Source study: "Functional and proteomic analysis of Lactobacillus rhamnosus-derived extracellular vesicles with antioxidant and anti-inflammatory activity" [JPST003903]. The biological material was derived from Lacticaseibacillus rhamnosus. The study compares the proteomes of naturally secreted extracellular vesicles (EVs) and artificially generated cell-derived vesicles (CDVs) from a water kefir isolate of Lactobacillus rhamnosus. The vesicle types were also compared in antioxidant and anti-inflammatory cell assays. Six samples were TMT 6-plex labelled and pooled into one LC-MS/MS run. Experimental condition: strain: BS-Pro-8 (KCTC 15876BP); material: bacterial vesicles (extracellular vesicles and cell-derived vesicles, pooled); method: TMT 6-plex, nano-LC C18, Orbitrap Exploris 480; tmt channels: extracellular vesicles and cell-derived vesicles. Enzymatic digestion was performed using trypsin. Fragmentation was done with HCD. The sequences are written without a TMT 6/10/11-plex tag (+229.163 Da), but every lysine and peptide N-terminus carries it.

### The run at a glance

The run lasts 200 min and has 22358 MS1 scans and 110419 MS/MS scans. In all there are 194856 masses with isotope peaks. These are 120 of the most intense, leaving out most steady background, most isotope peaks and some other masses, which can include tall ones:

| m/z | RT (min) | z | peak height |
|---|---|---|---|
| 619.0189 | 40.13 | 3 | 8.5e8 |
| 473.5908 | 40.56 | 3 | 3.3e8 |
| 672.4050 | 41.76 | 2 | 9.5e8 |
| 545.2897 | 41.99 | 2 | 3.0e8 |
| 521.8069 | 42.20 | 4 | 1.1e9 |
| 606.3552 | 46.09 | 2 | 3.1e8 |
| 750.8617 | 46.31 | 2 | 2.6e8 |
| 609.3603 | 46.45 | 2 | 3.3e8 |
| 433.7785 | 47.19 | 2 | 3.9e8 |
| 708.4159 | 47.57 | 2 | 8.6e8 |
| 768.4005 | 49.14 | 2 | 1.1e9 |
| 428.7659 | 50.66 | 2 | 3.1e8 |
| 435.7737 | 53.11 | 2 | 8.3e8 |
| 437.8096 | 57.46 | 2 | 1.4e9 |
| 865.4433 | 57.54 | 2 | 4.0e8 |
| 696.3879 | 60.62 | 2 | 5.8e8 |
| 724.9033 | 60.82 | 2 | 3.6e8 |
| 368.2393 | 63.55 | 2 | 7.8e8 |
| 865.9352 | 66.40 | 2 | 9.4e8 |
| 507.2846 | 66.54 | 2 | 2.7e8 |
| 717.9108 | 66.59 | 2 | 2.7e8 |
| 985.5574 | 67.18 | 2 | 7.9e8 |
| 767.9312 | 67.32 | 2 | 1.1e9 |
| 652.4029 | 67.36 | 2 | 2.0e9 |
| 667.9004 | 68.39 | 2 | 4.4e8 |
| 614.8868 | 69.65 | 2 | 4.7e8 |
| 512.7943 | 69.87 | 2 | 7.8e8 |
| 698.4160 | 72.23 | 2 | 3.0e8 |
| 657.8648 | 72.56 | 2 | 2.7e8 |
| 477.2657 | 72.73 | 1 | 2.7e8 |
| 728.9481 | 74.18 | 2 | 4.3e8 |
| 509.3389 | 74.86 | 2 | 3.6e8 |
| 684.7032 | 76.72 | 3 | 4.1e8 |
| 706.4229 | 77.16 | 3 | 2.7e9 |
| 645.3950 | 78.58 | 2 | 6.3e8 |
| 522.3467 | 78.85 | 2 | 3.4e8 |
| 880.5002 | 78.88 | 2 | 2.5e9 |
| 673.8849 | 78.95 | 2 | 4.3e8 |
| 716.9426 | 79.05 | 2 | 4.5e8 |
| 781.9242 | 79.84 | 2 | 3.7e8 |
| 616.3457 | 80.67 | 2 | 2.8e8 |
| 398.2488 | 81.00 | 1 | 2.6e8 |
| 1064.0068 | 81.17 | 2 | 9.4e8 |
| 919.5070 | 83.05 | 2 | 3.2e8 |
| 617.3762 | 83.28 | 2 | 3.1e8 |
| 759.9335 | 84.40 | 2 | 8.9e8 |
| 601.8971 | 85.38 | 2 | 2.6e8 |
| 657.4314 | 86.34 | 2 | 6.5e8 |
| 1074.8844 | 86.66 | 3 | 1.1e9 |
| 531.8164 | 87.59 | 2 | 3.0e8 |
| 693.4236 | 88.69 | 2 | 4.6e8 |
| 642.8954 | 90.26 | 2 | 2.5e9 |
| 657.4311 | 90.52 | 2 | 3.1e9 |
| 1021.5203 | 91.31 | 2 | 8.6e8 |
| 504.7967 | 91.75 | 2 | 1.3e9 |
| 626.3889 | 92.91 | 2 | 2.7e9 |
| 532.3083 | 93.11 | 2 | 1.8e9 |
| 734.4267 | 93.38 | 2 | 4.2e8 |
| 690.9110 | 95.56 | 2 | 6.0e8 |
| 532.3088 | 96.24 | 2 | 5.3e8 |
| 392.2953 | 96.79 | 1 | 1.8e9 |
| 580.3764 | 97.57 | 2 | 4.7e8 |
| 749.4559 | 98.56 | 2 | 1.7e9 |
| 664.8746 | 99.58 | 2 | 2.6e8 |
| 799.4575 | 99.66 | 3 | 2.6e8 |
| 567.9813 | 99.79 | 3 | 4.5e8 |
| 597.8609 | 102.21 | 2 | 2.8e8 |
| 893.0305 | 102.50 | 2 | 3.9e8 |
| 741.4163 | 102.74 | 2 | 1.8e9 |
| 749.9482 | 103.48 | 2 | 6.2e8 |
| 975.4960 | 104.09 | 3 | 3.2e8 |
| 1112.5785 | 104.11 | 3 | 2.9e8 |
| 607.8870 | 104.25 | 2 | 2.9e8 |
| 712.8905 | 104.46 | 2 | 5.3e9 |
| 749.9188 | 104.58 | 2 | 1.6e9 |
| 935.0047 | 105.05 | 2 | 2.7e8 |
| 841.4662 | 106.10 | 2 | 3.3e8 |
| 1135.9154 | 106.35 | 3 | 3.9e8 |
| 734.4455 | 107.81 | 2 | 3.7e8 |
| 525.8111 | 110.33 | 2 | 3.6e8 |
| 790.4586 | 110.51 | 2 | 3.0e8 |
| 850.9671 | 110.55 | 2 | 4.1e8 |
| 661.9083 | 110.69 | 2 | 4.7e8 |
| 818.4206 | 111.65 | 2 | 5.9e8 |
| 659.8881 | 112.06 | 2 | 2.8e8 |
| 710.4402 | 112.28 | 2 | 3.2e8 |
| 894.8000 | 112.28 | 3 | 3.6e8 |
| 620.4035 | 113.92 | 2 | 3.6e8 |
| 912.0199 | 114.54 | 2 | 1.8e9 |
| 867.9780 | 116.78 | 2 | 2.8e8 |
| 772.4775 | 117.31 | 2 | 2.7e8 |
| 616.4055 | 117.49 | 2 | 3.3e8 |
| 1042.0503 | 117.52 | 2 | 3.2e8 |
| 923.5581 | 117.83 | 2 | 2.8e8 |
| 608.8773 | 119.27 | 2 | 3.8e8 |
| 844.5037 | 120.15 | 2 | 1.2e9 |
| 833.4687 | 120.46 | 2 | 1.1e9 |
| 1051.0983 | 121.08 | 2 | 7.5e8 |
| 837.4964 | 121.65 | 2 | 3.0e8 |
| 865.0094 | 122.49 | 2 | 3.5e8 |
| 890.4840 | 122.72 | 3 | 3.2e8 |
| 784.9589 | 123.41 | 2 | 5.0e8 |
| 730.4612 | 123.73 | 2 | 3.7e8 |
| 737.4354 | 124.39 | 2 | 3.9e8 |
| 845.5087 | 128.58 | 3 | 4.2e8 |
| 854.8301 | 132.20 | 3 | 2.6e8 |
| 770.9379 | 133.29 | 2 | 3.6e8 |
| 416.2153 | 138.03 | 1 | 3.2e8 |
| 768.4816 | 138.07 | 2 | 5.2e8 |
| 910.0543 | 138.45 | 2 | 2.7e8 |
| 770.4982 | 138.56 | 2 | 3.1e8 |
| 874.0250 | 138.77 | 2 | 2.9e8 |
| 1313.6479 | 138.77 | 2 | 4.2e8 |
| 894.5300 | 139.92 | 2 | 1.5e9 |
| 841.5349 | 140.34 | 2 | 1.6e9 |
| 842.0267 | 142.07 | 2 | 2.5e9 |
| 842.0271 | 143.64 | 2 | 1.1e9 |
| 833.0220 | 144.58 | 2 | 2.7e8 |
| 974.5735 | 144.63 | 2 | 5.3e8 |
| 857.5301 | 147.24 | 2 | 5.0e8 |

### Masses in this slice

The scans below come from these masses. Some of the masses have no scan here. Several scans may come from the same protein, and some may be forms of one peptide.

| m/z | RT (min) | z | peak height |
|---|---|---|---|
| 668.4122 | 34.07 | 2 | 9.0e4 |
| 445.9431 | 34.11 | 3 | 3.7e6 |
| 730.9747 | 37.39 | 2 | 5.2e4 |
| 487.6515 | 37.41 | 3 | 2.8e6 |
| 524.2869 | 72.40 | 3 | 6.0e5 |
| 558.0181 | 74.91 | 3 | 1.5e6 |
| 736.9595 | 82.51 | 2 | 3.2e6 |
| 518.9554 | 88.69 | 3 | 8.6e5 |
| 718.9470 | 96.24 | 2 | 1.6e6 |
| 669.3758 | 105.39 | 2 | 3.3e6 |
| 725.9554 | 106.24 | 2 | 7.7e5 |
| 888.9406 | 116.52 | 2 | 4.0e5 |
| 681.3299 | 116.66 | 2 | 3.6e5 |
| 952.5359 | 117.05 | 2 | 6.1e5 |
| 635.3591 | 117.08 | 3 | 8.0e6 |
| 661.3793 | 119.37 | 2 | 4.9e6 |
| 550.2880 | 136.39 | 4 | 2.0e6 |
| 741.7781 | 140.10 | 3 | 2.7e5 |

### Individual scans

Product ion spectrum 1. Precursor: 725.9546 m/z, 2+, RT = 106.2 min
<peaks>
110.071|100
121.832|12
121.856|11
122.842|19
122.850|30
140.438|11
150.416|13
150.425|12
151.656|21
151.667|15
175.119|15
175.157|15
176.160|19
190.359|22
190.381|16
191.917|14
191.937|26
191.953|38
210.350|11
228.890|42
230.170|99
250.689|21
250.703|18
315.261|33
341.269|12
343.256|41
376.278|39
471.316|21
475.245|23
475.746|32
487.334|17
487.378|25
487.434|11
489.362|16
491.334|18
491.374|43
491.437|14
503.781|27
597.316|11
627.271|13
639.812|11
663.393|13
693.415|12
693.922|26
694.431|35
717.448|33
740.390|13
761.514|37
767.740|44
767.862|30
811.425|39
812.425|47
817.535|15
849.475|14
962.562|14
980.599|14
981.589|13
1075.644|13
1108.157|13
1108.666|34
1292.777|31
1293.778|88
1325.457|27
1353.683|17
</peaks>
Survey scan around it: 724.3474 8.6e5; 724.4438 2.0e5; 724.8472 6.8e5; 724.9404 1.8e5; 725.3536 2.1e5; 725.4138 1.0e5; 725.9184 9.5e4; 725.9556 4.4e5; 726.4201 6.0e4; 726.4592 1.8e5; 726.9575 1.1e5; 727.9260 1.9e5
Peptide call: IQYSGALLK
P(correct): 99%
Protein: Nuclease SbcCD subunit D (sbcD, A0A508YU30)
Fragment matches:
- 376.278: y1
- 489.362: y2
- 817.535: y6
- 980.599: y7
- 1108.666: y8
- 343.256: b1
- 471.316: b2
- 849.475: b6
- 962.562: b7
- 1075.644: b8
- 315.261: a1
- 717.448: precursor-NH3 2+
- 230.170: whole tag

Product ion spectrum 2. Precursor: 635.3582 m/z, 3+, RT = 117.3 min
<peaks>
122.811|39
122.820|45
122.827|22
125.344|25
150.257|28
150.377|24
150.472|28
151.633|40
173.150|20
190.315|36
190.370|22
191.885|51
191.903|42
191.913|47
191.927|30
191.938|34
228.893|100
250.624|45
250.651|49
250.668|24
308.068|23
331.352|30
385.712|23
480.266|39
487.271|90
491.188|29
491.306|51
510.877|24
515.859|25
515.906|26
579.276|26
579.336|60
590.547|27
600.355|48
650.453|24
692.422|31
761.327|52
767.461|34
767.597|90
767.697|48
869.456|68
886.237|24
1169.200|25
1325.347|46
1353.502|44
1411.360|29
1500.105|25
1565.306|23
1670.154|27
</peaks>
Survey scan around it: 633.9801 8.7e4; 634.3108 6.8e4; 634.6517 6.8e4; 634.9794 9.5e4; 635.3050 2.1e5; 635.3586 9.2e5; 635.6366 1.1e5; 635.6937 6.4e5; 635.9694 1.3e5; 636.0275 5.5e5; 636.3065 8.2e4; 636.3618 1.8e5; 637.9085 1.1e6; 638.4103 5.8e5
Peptide call: QELPDGPFVLVAPHR
P(correct): 90%
Protein: 1-acyl-sn-glycerol-3-phosphate acyltransferase (BWR10_07700, A0AAP7G0T9)
Fragment matches:
- 480.266: y4
- 579.336: y5
- 692.422: y6
- 487.271: b2
- 600.355: b3
- 869.456: b6

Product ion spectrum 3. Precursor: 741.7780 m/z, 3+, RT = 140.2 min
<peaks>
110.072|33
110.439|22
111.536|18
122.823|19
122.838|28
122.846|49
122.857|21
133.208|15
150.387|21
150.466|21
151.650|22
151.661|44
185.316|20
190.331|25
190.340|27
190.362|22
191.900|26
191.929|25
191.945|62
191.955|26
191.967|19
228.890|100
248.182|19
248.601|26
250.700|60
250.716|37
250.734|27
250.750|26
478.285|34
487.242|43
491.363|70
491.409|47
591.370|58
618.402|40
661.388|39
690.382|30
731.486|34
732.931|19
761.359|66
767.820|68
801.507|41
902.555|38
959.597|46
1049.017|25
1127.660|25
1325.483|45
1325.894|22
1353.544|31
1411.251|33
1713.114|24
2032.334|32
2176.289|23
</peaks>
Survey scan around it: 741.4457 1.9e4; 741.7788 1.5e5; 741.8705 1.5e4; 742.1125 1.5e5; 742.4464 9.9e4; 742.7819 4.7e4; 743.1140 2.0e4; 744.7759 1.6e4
Peptide call: TFIPLTPQHDLIELK
P(correct): 99%
Protein: Nuclease SbcCD subunit D (sbcD, A0A508YU30)
Fragment matches:
- 618.402: y3
- 731.486: y4
- 959.597: y6
- 661.388: y9 2+
- 478.285: b2
- 591.370: b3
- 801.507: b5
- 902.555: b6
- 1127.660: b8
- 690.382: b10 2+
- 110.072: imm. H

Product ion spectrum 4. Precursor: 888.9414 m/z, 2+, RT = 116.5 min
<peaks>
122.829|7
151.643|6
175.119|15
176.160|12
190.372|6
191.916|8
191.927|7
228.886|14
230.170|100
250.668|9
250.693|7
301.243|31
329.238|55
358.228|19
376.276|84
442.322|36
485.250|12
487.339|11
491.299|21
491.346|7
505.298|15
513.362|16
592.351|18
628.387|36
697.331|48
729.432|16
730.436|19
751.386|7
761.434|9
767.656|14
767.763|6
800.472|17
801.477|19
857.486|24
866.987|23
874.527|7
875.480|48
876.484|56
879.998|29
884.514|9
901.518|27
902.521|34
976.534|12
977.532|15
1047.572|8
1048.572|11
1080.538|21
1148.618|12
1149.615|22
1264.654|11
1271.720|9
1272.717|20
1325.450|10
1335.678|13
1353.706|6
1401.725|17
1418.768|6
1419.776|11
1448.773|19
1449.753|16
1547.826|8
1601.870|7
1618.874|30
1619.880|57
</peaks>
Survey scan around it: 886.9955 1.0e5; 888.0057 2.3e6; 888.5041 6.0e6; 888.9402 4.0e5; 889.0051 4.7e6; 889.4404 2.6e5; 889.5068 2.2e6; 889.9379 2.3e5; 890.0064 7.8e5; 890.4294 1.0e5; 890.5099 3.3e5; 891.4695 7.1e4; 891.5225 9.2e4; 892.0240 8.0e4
Peptide call: ASYAELTDPDFYR
P(correct): 45%
Protein: Nuclease SbcCD subunit D (sbcD, A0A508YU30), if the peptide is right
Fragment matches:
- 175.119: y1
- 485.250: y3
- 697.331: y5
- 751.386: b5
- 1080.538: b8
- 230.170: whole tag

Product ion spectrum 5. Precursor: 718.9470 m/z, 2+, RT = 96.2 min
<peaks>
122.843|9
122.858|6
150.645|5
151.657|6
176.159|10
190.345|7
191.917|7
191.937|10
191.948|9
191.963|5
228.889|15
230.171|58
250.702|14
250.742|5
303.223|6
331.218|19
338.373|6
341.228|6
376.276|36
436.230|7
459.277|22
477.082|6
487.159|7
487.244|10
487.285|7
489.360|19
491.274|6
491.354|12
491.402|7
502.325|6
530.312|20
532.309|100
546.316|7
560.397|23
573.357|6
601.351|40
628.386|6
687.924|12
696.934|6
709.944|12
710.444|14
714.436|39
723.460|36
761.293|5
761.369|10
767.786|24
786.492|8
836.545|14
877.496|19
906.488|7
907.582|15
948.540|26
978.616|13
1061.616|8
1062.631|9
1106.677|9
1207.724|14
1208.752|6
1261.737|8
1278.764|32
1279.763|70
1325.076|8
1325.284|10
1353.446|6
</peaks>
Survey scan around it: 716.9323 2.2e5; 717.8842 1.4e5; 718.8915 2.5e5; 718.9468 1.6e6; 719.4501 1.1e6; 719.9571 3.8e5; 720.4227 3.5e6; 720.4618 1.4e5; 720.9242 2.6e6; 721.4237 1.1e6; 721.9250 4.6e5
Peptide call: TQAAIYALK
P(correct): 99%
Protein: DNA-binding response regulator (BWR10_08080, A0AAP7KKT7)
Fragment matches:
- 376.276: y1
- 489.360: y2
- 560.397: y3
- 723.460: y4
- 836.545: y5
- 907.582: y6
- 978.616: y7
- 1106.677: y8
- 331.218: b1
- 459.277: b2
- 530.312: b3
- 601.351: b4
- 714.436: b5
- 877.496: b6
- 948.540: b7
- 1061.616: b8
- 303.223: a1
- 573.357: a4
- 709.944: precursor-H2O 2+
- 230.171: whole tag
- 710.444: precursor-H2O 2+ iso1

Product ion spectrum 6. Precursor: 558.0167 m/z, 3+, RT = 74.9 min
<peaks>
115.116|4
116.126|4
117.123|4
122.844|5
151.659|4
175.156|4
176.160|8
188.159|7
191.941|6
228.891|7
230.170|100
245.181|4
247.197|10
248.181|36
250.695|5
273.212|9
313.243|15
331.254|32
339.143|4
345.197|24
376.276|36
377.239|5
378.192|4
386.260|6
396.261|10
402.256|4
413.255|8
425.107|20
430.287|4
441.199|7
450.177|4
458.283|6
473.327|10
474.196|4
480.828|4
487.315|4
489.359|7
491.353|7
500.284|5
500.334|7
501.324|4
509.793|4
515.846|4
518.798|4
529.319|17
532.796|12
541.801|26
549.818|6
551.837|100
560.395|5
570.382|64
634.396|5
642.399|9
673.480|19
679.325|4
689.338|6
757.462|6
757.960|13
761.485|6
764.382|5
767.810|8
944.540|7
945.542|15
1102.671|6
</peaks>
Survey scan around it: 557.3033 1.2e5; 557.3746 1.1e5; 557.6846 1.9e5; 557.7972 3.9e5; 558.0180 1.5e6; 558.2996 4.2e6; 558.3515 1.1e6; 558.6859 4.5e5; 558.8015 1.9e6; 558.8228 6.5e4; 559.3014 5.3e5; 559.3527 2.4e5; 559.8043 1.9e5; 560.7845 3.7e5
Peptide call: FGKPVDPPK
P(correct): 40%
Protein: 1-acyl-sn-glycerol-3-phosphate acyltransferase (BWR10_07700, A0AAP7G0T9), if the peptide is right
Fragment matches:
- 376.276: y1
- 473.327: y2
- 570.382: y3
- 377.239: b1
- 396.261: b3 2+
- 1102.671: b6
- 551.837: b6 2+
- 230.170: whole tag

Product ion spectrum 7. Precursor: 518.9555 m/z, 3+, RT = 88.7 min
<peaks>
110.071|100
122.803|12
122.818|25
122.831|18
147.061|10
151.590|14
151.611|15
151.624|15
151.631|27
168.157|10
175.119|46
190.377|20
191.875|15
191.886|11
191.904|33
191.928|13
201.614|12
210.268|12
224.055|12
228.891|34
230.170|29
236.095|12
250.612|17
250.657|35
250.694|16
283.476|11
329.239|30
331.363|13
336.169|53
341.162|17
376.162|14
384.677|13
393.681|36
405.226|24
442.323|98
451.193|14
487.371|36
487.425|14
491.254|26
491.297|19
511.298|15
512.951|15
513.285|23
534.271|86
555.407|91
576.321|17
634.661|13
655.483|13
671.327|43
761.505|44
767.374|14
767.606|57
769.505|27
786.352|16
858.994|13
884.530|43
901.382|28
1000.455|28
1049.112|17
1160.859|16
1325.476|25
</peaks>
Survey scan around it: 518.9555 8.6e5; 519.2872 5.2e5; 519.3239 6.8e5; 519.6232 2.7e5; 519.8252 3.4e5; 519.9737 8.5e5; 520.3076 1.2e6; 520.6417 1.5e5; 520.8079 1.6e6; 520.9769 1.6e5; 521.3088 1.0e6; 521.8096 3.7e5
Peptide call: VLIVDDHEMVR
P(correct): 99%
Protein: DNA-binding response regulator (BWR10_08080, A0AAP7KKT7)
Fragment matches:
- 175.119: y1
- 405.226: y3
- 534.271: y4
- 671.327: y5
- 336.169: y5 2+
- 786.352: y6
- 393.681: y6 2+
- 901.382: y7
- 451.193: y7 2+
- 1000.455: y8
- 329.239: b1
- 442.323: b2
- 555.407: b3
- 769.505: b5
- 884.530: b6
- 511.298: b7 2+
- 384.677: y6-H2O 2+
- 512.951: precursor-H2O 3+
- 513.285: precursor-NH3 3+
- 110.071: imm. H
- 230.170: whole tag

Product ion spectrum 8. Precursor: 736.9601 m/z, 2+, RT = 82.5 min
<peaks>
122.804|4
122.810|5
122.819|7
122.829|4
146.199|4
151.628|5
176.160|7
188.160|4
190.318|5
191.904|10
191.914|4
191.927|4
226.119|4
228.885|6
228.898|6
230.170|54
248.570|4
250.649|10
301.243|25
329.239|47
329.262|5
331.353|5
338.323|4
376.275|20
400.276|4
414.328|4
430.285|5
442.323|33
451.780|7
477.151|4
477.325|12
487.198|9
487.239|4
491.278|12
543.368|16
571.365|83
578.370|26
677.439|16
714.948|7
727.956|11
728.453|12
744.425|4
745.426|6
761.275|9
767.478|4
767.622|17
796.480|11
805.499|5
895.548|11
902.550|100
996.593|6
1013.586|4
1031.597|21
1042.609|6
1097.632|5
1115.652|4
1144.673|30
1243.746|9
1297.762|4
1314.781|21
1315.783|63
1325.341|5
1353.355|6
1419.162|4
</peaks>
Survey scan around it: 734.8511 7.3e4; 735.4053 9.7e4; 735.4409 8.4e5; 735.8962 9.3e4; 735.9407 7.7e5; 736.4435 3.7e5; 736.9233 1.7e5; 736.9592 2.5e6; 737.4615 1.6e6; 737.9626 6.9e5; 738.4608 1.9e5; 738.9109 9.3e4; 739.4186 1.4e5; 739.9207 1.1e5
Peptide call: VLEPQVTTK
P(correct): 99%
Protein: DNA-binding response regulator (BWR10_08080, A0AAP7KKT7)
Fragment matches:
- 376.275: y1
- 477.325: y2
- 578.370: y3
- 677.439: y4
- 805.499: y5
- 902.550: y6
- 451.780: y6 2+
- 1031.597: y7
- 1144.673: y8
- 329.239: b1
- 442.323: b2
- 571.365: b3
- 796.480: b5
- 895.548: b6
- 996.593: b7
- 1097.632: b8
- 1013.586: y7-H2O
- 301.243: a1
- 414.328: a2
- 543.368: a3
- 727.956: precursor-H2O 2+
- 728.453: precursor-NH3 2+
- 226.119: int PQ
- 230.170: whole tag

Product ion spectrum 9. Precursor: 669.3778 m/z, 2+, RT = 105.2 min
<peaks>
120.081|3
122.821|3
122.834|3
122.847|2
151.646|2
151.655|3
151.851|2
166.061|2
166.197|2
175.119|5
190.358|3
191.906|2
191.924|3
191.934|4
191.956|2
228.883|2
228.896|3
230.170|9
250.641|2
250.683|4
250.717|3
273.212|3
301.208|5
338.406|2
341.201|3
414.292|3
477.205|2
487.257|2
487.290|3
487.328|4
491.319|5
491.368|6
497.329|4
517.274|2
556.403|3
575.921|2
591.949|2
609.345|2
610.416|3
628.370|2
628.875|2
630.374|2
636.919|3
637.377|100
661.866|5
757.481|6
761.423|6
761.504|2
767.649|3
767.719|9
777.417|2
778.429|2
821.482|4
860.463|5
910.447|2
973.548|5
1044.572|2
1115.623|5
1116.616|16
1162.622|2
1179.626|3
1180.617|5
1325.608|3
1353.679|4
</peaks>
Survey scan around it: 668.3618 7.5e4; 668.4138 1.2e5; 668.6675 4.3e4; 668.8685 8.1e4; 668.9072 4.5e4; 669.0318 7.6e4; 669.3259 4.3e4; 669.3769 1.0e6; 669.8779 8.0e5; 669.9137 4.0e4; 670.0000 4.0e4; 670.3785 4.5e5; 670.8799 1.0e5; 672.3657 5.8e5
Peptide call: ALM(ox)IFPTGSR
P(correct): 90%
Protein: 1-acyl-sn-glycerol-3-phosphate acyltransferase (BWR10_07700, A0AAP7G0T9)
Fragment matches:
- 175.119: y1
- 517.274: y5
- 301.208: b1
- 414.292: b2
- 821.482: b5
- 860.463: y8-CH4SO
- 973.548: y9-CH4SO
- 497.329: b3-CH4SO
- 610.416: b4-CH4SO
- 757.481: b5-CH4SO
- 273.212: a1
- 637.377: precursor-CH4SO 2+
- 120.081: imm. F
- 230.170: whole tag

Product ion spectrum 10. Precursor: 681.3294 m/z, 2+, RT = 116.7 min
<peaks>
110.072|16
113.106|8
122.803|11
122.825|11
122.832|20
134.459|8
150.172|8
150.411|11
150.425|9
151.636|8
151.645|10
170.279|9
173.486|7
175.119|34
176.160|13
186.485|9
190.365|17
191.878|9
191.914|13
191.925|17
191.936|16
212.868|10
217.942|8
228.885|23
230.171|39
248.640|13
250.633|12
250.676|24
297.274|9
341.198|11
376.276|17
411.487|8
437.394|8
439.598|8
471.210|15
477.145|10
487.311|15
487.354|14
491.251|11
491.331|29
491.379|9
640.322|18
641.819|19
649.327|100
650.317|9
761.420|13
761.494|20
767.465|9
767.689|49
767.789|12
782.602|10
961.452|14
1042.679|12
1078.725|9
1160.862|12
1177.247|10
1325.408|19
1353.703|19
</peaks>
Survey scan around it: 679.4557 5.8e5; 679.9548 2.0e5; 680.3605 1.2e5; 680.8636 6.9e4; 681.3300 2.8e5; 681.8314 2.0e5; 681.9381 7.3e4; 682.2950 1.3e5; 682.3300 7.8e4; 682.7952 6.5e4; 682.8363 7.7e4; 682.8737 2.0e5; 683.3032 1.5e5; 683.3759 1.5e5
Peptide call: not identified

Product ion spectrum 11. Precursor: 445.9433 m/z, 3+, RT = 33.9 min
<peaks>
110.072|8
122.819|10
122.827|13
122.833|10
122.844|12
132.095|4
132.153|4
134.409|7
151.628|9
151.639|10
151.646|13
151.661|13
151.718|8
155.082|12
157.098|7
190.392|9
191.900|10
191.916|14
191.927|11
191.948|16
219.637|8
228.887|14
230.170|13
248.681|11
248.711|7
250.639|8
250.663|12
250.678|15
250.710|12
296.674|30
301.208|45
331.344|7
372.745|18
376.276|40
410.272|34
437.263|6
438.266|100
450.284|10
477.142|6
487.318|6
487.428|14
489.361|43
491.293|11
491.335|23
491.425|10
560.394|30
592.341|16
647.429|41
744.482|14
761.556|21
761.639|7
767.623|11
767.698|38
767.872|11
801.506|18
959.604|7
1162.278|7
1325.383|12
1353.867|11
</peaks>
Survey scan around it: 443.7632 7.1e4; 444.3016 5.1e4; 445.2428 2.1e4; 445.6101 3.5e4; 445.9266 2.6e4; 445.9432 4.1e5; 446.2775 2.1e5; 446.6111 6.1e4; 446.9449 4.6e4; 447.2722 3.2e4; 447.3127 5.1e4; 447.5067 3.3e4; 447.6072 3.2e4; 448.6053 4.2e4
Peptide call: AHPGPSAIK
P(correct): 99%
Protein: 1-acyl-sn-glycerol-3-phosphate acyltransferase (BWR10_07700, A0AAP7G0T9)
Fragment matches:
- 376.276: y1
- 489.361: y2
- 560.394: y3
- 647.429: y4
- 744.482: y5
- 372.745: y5 2+
- 801.506: y6
- 301.208: b1
- 438.266: b2
- 219.637: b2 2+
- 592.341: b4
- 296.674: b4 2+
- 410.272: a2
- 155.082: int PG
- 110.072: imm. H
- 230.170: whole tag

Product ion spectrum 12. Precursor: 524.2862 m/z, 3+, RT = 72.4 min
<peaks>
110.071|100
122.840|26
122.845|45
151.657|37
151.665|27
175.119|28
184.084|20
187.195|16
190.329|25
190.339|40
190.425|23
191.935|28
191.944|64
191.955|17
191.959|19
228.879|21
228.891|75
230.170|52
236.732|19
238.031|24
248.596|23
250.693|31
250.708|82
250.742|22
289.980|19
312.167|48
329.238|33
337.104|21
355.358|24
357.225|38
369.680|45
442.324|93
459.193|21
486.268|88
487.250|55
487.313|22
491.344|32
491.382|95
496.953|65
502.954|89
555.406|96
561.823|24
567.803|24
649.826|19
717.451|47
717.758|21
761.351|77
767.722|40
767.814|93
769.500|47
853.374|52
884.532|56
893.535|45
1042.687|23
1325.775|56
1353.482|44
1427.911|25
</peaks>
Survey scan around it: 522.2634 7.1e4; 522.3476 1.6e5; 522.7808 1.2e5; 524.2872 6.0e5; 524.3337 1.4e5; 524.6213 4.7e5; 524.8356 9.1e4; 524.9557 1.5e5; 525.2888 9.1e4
Compared with scan 7, the neutral mass is about 15.99 Da heavier. The peaks in common include that scan's b1, b2, b3, b5, b6 and y1. Shifted by that mass, divided by the ion's charge: scan 7's y7 2+ to 459.193.
Peptide call: VLIVDDHEM(ox)VR
P(correct): 98%
Protein: DNA-binding response regulator (BWR10_08080, A0AAP7KKT7)
Fragment matches:
- 175.119: y1
- 459.193: y7 2+
- 329.238: b1
- 442.324: b2
- 555.406: b3
- 769.500: b5
- 884.532: b6
- 357.225: y3-CH4SO
- 486.268: y4-CH4SO
- 853.374: y7-CH4SO
- 502.954: precursor-CH4SO 3+
- 110.071: imm. H
- 230.170: whole tag

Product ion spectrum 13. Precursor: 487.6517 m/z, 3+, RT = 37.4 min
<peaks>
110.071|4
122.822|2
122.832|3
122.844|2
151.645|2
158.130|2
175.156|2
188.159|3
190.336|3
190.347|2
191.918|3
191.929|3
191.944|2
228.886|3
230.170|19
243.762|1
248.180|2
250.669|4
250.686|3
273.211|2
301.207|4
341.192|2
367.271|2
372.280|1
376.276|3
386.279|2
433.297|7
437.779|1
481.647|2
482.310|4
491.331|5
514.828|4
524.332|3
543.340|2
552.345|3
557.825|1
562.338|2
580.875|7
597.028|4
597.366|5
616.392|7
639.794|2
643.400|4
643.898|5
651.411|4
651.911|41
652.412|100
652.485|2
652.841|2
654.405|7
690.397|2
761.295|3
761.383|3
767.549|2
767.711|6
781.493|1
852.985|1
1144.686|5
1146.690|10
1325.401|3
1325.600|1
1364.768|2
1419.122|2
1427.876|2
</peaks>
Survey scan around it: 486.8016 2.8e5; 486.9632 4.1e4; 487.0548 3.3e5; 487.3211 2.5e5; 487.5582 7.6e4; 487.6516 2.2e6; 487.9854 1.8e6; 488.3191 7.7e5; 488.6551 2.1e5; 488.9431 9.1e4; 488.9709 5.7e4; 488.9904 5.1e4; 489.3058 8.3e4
Peptide call: ALKQEGK
P(correct): 90%
Protein: 1-acyl-sn-glycerol-3-phosphate acyltransferase (BWR10_07700, A0AAP7G0T9)
Fragment matches:
- 376.276: y1
- 433.297: y2
- 562.338: y3
- 690.397: y4
- 524.332: y5 2+
- 580.875: y6 2+
- 301.207: b1
- 386.279: b3 2+
- 514.828: b5 2+
- 543.340: b6 2+
- 273.211: a1
- 481.647: precursor-H2O 3+
- 230.170: whole tag

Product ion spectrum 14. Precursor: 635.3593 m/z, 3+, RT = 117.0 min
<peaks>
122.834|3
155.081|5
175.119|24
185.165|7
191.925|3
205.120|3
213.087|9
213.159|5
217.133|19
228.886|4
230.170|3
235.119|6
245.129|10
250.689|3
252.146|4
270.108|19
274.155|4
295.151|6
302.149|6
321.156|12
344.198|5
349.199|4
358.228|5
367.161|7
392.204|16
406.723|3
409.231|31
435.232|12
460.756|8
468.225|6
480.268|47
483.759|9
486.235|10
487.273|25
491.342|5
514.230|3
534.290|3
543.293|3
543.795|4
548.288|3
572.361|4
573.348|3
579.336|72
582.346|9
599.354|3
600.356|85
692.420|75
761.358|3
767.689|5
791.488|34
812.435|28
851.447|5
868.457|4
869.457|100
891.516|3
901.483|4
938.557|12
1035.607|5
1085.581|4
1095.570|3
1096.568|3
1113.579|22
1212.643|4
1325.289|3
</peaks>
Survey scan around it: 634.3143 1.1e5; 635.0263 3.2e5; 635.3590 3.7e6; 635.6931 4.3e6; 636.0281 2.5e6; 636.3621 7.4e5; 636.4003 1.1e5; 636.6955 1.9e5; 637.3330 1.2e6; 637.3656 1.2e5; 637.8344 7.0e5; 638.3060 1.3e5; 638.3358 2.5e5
The same precursor as scan 2 and at about the same time. Recurring here: scan 2's b2, b3, b6, y4, y5 and y6.
Peptide call: QELPDGPFVLVAPHR
P(correct): 99%
Protein: 1-acyl-sn-glycerol-3-phosphate acyltransferase (BWR10_07700, A0AAP7G0T9)
Fragment matches:
- 175.119: y1
- 409.231: y3
- 205.120: y3 2+
- 480.268: y4
- 579.336: y5
- 692.420: y6
- 791.488: y7
- 938.557: y8
- 1035.607: y9
- 358.228: b1
- 487.273: b2
- 600.356: b3
- 812.435: b5
- 869.457: b6
- 1113.579: b8
- 1212.643: b9
- 295.151: y2-NH3
- 392.204: y3-NH3
- 582.346: b3-H2O
- 851.447: b6-H2O
- 1095.570: b8-H2O
- 572.361: a3
- 1085.581: a8
- 155.081: int GP
- 185.165: int VL-CO
- 213.087: int PD
- 213.159: int VL
- 217.133: int PF-CO
- 235.119: int PH
- 245.129: int PF
- 270.108: int PDG
- 302.149: int GPF
- 344.198: int PFV
- 367.161: int PDGP
- 514.230: int PDGPF
- 230.170: whole tag
- 1096.568: b8-H2O iso1

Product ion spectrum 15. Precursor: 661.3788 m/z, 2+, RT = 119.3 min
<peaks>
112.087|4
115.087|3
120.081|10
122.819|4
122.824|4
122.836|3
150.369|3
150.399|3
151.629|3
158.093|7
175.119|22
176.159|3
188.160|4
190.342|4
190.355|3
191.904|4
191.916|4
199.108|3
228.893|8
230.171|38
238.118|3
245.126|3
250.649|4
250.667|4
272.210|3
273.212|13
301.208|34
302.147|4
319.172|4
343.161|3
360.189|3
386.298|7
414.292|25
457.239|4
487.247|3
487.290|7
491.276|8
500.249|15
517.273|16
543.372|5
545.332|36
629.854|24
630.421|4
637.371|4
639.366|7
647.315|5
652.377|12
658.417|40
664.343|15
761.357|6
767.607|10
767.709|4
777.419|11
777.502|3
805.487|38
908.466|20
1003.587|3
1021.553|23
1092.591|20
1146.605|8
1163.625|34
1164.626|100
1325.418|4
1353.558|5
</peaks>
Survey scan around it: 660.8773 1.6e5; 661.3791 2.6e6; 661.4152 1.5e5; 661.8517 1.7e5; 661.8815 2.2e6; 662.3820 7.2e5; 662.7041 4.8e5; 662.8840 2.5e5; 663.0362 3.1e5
Compared with scan 9, the neutral mass is about 16.00 Da lighter. The peaks in common include that scan's b1, b2, y1 and y5. Shifted by that mass: scan 9's b5 to 805.487.
Peptide call: ALMIFPTGSR
P(correct): 99%
Protein: 1-acyl-sn-glycerol-3-phosphate acyltransferase (BWR10_07700, A0AAP7G0T9)
Fragment matches:
- 175.119: y1
- 319.172: y3
- 517.273: y5
- 664.343: y6
- 777.419: y7
- 908.466: y8
- 1021.553: y9
- 301.208: b1
- 414.292: b2
- 545.332: b3
- 658.417: b4
- 805.487: b5
- 1003.587: b7
- 158.093: y1-NH3
- 245.126: y2-NH3
- 302.147: y3-NH3
- 500.249: y5-NH3
- 647.315: y6-NH3
- 273.212: a1
- 386.298: a2
- 630.421: a4
- 652.377: precursor-H2O 2+
- 199.108: int PT
- 343.161: int PTGS
- 112.087: imm. R-NH3
- 120.081: imm. F
- 230.171: whole tag

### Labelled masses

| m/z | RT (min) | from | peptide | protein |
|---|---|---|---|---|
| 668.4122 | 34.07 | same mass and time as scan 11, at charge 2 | AHPGPSAIK | 1-acyl-sn-glycerol-3-phosphate acyltransferase (A0AAP7G0T9) |
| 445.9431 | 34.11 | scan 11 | AHPGPSAIK | 1-acyl-sn-glycerol-3-phosphate acyltransferase (A0AAP7G0T9) |
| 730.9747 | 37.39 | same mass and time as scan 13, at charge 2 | ALKQEGK | 1-acyl-sn-glycerol-3-phosphate acyltransferase (A0AAP7G0T9) |
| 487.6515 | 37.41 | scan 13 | ALKQEGK | 1-acyl-sn-glycerol-3-phosphate acyltransferase (A0AAP7G0T9) |
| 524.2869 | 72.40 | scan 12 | VLIVDDHEM(ox)VR | DNA-binding response regulator (A0AAP7KKT7) |
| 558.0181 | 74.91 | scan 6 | FGKPVDPPK (only a guess) | 1-acyl-sn-glycerol-3-phosphate acyltransferase (A0AAP7G0T9), if the peptide is right |
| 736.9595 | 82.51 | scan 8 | VLEPQVTTK | DNA-binding response regulator (A0AAP7KKT7) |
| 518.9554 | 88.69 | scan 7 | VLIVDDHEMVR | DNA-binding response regulator (A0AAP7KKT7) |
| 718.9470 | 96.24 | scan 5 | TQAAIYALK | DNA-binding response regulator (A0AAP7KKT7) |
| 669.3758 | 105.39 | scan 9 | ALM(ox)IFPTGSR | 1-acyl-sn-glycerol-3-phosphate acyltransferase (A0AAP7G0T9) |
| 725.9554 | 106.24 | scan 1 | IQYSGALLK | sbcD |
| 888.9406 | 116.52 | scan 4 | ASYAELTDPDFYR (only a guess) | sbcD, if the peptide is right |
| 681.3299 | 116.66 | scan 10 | unassigned | - |
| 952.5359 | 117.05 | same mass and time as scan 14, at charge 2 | QELPDGPFVLVAPHR | 1-acyl-sn-glycerol-3-phosphate acyltransferase (A0AAP7G0T9) |
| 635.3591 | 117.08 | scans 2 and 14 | QELPDGPFVLVAPHR | 1-acyl-sn-glycerol-3-phosphate acyltransferase (A0AAP7G0T9) |
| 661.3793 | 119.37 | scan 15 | ALMIFPTGSR | 1-acyl-sn-glycerol-3-phosphate acyltransferase (A0AAP7G0T9) |
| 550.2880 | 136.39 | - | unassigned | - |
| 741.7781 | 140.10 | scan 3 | TFIPLTPQHDLIELK | sbcD |

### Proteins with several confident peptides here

- Scans 1 and 3: 2 peptides of Nuclease SbcCD subunit D (sbcD, A0A508YU30). These scans cover residues 223-231 and 254-268 of its 374 residues. Scan 4 may belong here too.
- Scans 2, 9, 11, 13, 14 and 15: 4 peptides of 1-acyl-sn-glycerol-3-phosphate acyltransferase (BWR10_07700, A0AAP7G0T9). These scans cover residues 27-41, 87-95 and 100-116 of its 216 residues. Scan 6 may belong here too.
- Scans 5, 7, 8 and 12: 3 peptides of DNA-binding response regulator (BWR10_08080, A0AAP7KKT7). These scans cover residues 4-14, 124-132 and 195-203 of its 221 residues.